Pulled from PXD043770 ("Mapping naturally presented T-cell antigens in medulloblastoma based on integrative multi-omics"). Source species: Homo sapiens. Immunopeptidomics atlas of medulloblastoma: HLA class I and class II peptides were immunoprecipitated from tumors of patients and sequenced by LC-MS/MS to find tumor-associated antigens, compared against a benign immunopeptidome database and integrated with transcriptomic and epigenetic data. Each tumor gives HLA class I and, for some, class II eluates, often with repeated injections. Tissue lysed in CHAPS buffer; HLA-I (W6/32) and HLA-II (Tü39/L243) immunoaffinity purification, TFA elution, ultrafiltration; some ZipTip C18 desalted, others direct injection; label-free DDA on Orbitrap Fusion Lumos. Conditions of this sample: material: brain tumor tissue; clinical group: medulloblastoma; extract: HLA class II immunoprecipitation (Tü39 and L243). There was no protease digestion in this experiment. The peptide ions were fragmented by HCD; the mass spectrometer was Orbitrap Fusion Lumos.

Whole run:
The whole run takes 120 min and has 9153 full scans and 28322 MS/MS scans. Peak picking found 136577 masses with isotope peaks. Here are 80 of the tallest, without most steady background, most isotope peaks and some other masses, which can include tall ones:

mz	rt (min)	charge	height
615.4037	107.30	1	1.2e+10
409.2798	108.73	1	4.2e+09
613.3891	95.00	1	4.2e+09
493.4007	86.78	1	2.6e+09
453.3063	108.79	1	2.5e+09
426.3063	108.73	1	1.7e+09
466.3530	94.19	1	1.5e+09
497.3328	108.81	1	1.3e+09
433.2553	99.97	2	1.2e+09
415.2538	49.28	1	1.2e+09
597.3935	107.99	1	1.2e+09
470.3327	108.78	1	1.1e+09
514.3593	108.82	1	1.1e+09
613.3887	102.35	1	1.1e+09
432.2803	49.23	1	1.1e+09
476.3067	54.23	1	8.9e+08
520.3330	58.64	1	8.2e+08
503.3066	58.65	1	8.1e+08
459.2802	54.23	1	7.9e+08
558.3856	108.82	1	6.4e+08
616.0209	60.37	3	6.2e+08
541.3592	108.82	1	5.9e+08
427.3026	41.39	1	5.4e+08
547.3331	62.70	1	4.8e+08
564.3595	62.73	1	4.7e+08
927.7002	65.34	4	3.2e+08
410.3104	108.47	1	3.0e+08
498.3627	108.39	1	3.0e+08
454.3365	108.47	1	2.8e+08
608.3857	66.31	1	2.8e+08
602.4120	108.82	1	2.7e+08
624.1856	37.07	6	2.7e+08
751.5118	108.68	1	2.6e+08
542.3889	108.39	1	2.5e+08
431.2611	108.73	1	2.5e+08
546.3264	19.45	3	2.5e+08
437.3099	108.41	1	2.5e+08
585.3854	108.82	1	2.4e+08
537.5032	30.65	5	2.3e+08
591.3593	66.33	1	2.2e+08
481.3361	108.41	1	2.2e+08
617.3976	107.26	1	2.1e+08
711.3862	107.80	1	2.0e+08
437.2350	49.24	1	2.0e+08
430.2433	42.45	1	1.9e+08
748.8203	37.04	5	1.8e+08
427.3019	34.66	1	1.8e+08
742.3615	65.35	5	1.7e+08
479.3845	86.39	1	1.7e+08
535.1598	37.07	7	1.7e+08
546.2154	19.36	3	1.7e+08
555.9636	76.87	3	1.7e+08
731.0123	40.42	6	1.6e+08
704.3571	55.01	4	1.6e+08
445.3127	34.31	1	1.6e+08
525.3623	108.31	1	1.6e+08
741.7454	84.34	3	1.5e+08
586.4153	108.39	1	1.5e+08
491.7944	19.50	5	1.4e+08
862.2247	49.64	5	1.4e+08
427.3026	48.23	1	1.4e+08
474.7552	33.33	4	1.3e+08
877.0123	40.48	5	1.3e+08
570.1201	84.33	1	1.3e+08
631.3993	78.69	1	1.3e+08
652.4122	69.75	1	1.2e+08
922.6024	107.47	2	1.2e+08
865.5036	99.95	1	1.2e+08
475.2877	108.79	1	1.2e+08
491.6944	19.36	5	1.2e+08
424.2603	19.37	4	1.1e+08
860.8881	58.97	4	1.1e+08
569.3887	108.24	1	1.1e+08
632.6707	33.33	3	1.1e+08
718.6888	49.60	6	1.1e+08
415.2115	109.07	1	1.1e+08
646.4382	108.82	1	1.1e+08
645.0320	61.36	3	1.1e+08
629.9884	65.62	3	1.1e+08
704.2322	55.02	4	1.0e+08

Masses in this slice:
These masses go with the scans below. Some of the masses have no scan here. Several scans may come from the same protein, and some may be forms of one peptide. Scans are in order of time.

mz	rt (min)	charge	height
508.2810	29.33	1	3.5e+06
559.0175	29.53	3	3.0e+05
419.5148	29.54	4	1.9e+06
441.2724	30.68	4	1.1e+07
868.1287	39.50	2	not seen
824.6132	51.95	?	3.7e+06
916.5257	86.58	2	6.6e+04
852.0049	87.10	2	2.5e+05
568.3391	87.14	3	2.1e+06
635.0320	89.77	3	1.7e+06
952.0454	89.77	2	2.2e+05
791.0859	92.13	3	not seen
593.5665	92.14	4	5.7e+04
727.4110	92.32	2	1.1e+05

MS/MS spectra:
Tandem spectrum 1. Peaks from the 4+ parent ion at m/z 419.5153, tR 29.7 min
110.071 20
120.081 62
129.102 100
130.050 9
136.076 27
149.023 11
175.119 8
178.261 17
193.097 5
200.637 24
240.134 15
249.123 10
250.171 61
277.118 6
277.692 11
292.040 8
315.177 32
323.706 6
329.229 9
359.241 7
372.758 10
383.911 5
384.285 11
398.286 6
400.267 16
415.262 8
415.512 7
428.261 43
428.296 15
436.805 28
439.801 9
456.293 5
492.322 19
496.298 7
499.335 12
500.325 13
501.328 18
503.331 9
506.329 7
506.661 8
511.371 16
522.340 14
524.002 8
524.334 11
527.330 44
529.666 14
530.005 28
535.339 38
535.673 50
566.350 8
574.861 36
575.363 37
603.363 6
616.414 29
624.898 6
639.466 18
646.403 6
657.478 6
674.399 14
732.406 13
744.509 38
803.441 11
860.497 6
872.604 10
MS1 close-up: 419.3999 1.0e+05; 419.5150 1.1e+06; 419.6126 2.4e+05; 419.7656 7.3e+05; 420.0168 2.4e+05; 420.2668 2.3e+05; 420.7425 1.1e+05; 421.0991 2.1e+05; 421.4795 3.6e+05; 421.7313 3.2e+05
Assignments:
y4: 503.331
y5: 616.414
y6: 744.509
y6 2+: 372.758
y7: 872.604
y7 2+: 436.805
y8 2+: 501.328
y9 2+: 574.861
y12 3+: 506.329
y13 3+: 535.339
b3: 315.177
b4: 428.261
b5: 527.330
b6: 674.399
b7: 803.441
b13 3+: 524.002
y7-NH3 2+: 428.296
y8-H2O 2+: 492.322
y9-NH3 2+: 566.350
a4: 400.267
a5: 499.335
a6: 646.403
p-NH3 4+: 415.262
int FE-CO: 249.123
int FE: 277.118
int KLR: 398.286
int SRIV: 456.293
int KLRI: 511.371
F immonium: 120.081
p-NH3 4+ isotope: 415.512
y12 3+ isotope: 506.661
b13 3+ isotope: 524.334
y13 3+ isotope: 535.673
y9 2+ isotope: 575.363
Proposed sequence: ASRIVFEKKLRIKS [very strong]

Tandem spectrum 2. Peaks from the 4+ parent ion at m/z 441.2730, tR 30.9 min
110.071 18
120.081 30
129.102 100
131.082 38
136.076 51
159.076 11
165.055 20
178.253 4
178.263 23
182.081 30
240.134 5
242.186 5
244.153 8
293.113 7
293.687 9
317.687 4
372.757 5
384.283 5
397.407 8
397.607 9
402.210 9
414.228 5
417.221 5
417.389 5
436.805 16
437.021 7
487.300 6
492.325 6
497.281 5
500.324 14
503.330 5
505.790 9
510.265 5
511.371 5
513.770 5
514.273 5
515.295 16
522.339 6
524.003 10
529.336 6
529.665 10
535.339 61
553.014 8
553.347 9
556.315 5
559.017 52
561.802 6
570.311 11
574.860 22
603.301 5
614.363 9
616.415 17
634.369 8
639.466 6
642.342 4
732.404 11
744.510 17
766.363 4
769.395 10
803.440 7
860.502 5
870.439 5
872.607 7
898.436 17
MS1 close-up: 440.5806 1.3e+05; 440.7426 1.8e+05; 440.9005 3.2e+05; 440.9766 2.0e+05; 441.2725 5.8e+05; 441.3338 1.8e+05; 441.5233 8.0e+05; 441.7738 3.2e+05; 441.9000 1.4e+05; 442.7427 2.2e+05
Relative to scan 1, this peptide measures about 87.03 Da heavier. The peaks in common include scan 1's y4, y5, y6, y6 2+, y7, y7 2+, y9 2+ and y13 3+. Moved by the same mass, divided by the ion's charge: scan 1's b3 to 402.210 (b4 here), b4 to 515.295 (b5 here), b5 to 614.363 (b6 here), b13 3+ to 553.014 (b14 3+ here).
Assignments:
y4: 503.330
y5: 616.415
y6: 744.510
y6 2+: 372.757
y7: 872.607
y7 2+: 436.805
y9 2+: 574.860
y13 3+: 535.339
y14 3+: 559.017
b2: 159.076
b4: 402.210
b5: 515.295
b6: 614.363
b14 3+: 553.014
y8-H2O 2+: 492.325
b5-H2O: 497.281
a2: 131.082
a5: 487.300
p-NH3 4+: 437.021
int KLRI: 511.371
F immonium: 120.081
b14 3+ isotope: 553.347
Proposed sequence: SASRIVFEKKLRIKS [very strong]

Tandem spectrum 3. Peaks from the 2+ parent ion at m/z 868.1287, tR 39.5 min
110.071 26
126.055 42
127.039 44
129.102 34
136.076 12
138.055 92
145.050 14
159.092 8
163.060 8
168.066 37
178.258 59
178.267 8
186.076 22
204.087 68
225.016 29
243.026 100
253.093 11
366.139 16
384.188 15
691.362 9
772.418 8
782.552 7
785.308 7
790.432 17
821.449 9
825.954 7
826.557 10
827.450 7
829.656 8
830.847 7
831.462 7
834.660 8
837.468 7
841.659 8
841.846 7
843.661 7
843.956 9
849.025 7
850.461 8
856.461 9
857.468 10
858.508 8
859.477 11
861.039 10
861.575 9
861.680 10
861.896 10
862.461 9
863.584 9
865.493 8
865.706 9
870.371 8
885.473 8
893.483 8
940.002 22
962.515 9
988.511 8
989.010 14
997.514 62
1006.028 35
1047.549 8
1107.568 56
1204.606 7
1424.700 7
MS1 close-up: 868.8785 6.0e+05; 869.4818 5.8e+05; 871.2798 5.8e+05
Assignments: none
Proposed sequence: no peptide assigned

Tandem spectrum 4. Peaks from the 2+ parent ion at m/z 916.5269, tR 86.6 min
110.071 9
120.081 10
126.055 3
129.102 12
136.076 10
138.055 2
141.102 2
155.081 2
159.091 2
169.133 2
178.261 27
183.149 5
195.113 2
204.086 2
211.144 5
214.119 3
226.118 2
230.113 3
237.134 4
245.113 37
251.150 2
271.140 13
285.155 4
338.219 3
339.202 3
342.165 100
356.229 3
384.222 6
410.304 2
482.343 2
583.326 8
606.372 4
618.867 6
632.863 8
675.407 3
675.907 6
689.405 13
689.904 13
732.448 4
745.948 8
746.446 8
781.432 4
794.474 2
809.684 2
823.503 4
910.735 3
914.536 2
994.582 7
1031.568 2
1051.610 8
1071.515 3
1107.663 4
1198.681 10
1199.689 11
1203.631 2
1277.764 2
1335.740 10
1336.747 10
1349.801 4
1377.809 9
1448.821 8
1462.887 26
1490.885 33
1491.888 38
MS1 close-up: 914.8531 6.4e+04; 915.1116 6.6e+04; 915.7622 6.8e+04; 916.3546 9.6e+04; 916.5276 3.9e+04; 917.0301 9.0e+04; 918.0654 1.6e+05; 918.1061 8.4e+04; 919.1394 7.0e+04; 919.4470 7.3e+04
Assignments:
y2: 245.113
y3: 342.165
y7: 823.503
y9: 1051.610
y10: 1198.681
y11: 1335.740
y12: 1448.821
b2: 214.119
b3: 271.140
b4: 384.222
b7: 781.432
b10 2+: 583.326
b11 2+: 632.863
b12: 1377.809
b12 2+: 689.405
b13: 1490.885
b13 2+: 745.948
b14 2+: 794.474
a4: 356.229
a12: 1349.801
a13: 1462.887
int LP-CO: 183.149
int PP: 195.113
int LP: 211.144
int LH: 251.150
int NGI: 285.155
int RVLL: 482.343
H immonium: 110.071
F immonium: 120.081
b12 2+ isotope: 689.904
b13 2+ isotope: 746.446
y10 isotope: 1199.689
y11 isotope: 1336.747
b13 isotope: 1491.888
Proposed sequence: VNGILHFIDRVLLPPE [very strong]

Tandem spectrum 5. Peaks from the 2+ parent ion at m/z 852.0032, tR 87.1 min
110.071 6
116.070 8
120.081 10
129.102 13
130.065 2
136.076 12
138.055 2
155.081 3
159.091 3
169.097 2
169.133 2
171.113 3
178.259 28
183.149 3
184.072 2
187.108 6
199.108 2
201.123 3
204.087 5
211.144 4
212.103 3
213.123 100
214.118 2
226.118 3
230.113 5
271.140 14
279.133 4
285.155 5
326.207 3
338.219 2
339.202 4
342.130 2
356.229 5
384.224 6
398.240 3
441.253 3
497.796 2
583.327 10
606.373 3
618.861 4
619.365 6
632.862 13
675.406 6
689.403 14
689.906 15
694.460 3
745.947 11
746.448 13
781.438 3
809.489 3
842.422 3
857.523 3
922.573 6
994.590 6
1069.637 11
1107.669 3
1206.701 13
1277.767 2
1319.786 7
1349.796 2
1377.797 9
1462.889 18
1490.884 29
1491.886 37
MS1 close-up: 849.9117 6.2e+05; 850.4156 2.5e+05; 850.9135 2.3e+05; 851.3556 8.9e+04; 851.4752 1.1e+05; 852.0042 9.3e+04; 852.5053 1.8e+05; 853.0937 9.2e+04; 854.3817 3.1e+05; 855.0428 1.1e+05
Against scan 4, the neutral mass is about 129.05 Da lighter. The peaks in common include scan 4's b4, b7, b10 2+, b11 2+, b12, b12 2+, b13 and b13 2+. Moved by the same mass: scan 4's y2 to 116.070 (y1 here), y3 to 213.123 (y2 here), y7 to 694.460 (y6 here), y9 to 922.573 (y8 here), y10 to 1069.637 (y9 here).
Assignments:
y1: 116.070
y2: 213.123
y3: 326.207
y6: 694.460
y7: 809.489
y8: 922.573
y9: 1069.637
y10: 1206.701
y11: 1319.786
b2: 214.118
b3: 271.140
b4: 384.224
b7: 781.438
b10 2+: 583.327
b11 2+: 632.862
b12: 1377.797
b12 2+: 689.403
b13: 1490.884
b13 2+: 745.947
a4: 356.229
a12: 1349.796
a13: 1462.889
int GI: 171.113
int LP-CO: 183.149
int LP: 211.144
int NGI: 285.155
int NGIL: 398.240
H immonium: 110.071
F immonium: 120.081
b12 2+ isotope: 689.906
b13 2+ isotope: 746.448
b13 isotope: 1491.886
Proposed sequence: VNGILHFIDRVLLPP [very strong]

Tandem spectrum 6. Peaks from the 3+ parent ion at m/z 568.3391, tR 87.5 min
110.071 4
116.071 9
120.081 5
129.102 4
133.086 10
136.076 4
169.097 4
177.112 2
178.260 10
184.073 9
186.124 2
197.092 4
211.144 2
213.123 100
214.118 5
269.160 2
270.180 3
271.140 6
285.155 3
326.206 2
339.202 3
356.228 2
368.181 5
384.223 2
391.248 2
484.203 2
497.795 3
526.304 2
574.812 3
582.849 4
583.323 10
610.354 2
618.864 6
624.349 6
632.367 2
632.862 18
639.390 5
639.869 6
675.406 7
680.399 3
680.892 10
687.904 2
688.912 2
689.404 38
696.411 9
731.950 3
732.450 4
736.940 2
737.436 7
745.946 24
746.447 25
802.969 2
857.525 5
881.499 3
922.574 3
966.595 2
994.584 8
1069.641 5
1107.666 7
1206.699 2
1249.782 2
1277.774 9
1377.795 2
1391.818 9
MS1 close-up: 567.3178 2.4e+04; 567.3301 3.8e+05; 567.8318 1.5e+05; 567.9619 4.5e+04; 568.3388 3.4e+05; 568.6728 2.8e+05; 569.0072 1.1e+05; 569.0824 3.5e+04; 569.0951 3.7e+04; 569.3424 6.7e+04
Same neutral mass as scan 5, at another charge and at about the same time. Recurring here: scan 5's b12 2+, b13 2+, y1, y2, y3, y8, y9 and y10.
Assignments:
y1: 116.071
y2: 213.123
y3: 326.206
y8: 922.574
y9: 1069.641
y10: 1206.699
b2: 214.118
b3: 271.140
b4: 384.223
b10 2+: 583.323
b11 2+: 632.862
b12: 1377.795
b12 2+: 689.404
b13 2+: 745.946
b2-NH3: 197.092
b10-NH3 2+: 574.812
b11-NH3 2+: 624.349
b12-H2O 2+: 680.399
b12-NH3 2+: 680.892
b13-H2O 2+: 736.940
b13-NH3 2+: 737.436
a2: 186.124
a4: 356.228
int LP: 211.144
int NGI: 285.155
H immonium: 110.071
F immonium: 120.081
b13 2+ isotope: 746.447
Proposed sequence: VNGILHFIDRVLLPP [very strong]

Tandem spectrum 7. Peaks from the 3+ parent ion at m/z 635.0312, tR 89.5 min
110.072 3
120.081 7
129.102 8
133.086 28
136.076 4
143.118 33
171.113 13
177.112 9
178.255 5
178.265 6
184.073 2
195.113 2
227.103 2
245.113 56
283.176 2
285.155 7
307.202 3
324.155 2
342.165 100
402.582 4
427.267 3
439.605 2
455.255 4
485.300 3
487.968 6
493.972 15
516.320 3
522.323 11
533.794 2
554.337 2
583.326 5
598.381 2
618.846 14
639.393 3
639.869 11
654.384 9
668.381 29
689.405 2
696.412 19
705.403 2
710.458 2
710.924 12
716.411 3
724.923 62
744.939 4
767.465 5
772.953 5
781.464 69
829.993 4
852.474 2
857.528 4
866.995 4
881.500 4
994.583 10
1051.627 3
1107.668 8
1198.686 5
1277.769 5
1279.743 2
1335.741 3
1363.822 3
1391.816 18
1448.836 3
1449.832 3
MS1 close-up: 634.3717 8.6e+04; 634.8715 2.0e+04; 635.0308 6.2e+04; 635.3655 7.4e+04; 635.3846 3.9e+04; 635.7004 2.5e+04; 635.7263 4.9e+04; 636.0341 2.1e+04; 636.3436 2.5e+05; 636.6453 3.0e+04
Relative to scan 4, the neutral mass is about 71.03 Da heavier. Recurring here: scan 4's y2, y3, y9 and y10. Moved by the same mass, divided by the ion's charge: scan 4's b2 to 285.155 (b3 here), b7 to 852.474 (b8 here), b10 2+ to 618.846 (b11 2+ here), b11 2+ to 668.381 (b12 2+ here), b12 to 1448.836 (b13 here).
Assignments:
y2: 245.113
y3: 342.165
y9: 1051.627
y10: 1198.686
y15 2+: 866.995
b2: 171.113
b3: 285.155
b7: 705.403
b8: 852.474
b11 2+: 618.846
b12: 1335.741
b12 2+: 668.381
b13: 1448.836
b13 2+: 724.923
b14 2+: 781.464
b15 2+: 829.993
y2-H2O: 227.103
y3-H2O: 324.155
b13-NH3 2+: 716.411
b14-NH3 2+: 772.953
a2: 143.118
int PP: 195.113
H immonium: 110.072
F immonium: 120.081
b13 isotope: 1449.832
Proposed sequence: AVNGILHFIDRVLLPPE [very strong]

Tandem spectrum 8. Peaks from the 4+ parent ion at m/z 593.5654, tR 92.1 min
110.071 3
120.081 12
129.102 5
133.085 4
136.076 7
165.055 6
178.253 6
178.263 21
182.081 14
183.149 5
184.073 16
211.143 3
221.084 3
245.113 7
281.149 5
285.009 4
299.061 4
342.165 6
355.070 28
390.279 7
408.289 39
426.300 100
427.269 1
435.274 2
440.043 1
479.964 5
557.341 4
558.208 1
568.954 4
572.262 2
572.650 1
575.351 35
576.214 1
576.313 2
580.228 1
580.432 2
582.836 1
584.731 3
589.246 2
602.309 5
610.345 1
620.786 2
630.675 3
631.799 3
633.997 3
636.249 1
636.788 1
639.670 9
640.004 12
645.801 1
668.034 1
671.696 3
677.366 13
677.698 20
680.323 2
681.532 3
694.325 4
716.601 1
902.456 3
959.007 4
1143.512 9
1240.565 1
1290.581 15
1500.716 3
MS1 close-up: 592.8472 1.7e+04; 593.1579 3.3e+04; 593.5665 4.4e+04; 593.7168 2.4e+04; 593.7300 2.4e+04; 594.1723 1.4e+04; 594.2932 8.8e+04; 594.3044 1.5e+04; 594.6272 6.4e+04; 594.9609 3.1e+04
Relative to scan 7, this peptide measures about 468.16 Da heavier. Recurring here: that scan's y2 and y3. Shifted by that mass, divided by the ion's charge: scan 7's b12 2+ to 902.456 (b16 2+ here), b13 2+ to 959.007 (b17 2+ here).
Assignments:
y2: 245.113
y3: 342.165
b15 3+: 568.954
b16 2+: 902.456
b17 2+: 959.007
b17 3+: 639.670
b18 3+: 677.366
H immonium: 110.071
F immonium: 120.081
b17 3+ isotope: 640.004
b18 3+ isotope: 677.698
Proposed sequence: SDHEAVNGILHFIDRVLLPPE [strong]

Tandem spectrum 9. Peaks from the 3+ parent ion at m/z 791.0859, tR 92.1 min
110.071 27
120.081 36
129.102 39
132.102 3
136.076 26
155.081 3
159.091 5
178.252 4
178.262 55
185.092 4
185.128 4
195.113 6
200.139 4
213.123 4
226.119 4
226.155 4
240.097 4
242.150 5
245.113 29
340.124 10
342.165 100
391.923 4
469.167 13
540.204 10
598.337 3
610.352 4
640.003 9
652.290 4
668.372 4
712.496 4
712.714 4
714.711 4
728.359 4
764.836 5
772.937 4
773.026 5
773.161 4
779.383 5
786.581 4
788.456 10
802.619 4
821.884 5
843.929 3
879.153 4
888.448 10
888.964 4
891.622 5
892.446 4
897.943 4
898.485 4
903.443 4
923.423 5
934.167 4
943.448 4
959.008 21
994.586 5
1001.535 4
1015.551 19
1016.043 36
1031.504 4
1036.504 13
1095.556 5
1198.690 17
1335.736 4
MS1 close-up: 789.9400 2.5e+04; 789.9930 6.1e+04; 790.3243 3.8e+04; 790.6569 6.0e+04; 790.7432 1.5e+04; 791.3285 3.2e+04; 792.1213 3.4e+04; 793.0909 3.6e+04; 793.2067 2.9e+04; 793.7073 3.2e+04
Same neutral mass as scan 8, at another charge and at about the same time. Recurring here: scan 8's b17 2+, y2 and y3.
Assignments:
y2: 245.113
y3: 342.165
y10: 1198.690
y11: 1335.736
y11 2+: 668.372
b3: 340.124
b4: 469.167
b5: 540.204
b9: 923.423
b10: 1036.504
b17 2+: 959.008
b18 2+: 1015.551
y13-NH3 2+: 772.937
b15-H2O 2+: 843.929
int PP: 195.113
H immonium: 110.071
F immonium: 120.081
Proposed sequence: SDHEAVNGILHFIDRVLLPPE [strong]

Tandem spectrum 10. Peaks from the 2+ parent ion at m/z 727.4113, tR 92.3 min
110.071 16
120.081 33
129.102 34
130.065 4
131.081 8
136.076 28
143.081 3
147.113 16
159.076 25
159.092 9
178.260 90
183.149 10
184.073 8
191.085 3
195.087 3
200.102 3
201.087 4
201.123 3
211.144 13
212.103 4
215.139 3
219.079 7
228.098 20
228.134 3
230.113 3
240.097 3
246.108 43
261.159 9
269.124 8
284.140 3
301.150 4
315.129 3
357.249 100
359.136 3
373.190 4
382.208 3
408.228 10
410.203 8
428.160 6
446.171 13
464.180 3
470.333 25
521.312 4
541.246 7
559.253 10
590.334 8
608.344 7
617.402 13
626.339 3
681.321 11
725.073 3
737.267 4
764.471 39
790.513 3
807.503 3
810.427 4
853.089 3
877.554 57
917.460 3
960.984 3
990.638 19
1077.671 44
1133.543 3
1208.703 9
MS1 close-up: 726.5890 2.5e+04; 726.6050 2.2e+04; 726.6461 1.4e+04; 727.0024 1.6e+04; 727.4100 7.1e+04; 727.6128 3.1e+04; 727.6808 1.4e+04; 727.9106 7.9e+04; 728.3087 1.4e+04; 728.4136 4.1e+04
Assignments:
y1: 147.113
y3: 357.249
y4: 470.333
y5: 617.402
y6: 764.471
y7: 877.554
y8: 990.638
y9: 1077.671
y10: 1208.703
b2: 159.076
b3: 246.108
b5: 464.180
y1-H2O: 129.102
b3-H2O: 228.098
b4-H2O: 359.136
b5-H2O: 446.171
b6-H2O: 559.253
a2: 131.081
int LP-CO: 183.149
int SM-CO: 191.085
int SI: 201.123
int LP: 211.144
int SM: 219.079
int IF: 261.159
int IFF: 408.228
int IIFF: 521.312
F immonium: 120.081
Proposed sequence: TGSMSIIFFLPLK [very strong]

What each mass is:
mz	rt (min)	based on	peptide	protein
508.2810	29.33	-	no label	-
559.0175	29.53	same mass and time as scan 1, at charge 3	ASRIVFEKKLRIKS	SERPINF1
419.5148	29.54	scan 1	ASRIVFEKKLRIKS	SERPINF1
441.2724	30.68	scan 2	SASRIVFEKKLRIKS	SERPINF1
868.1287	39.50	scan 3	no label	-
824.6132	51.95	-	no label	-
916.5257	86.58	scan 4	VNGILHFIDRVLLPPE	STAB1
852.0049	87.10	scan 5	VNGILHFIDRVLLPP	STAB1
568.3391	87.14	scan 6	VNGILHFIDRVLLPP	STAB1
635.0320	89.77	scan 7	AVNGILHFIDRVLLPPE	STAB1
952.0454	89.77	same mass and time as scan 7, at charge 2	AVNGILHFIDRVLLPPE	STAB1
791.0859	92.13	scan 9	SDHEAVNGILHFIDRVLLPPE	STAB1
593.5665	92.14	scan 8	SDHEAVNGILHFIDRVLLPPE	STAB1
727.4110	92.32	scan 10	TGSMSIIFFLPLK	SERPINF1

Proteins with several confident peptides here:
- Scans 1, 2 and 10: 3 peptides of Pigment epithelium-derived factor (SERPINF1, P36955). These scans cover residues 138-152 and 269-281 of its 418 residues.
- Scans 4, 5, 6, 7, 8 and 9: 4 peptides of Stabilin-1 (STAB1, Q9NY15). These scans cover residues 1692-1712 of its 2570 residues.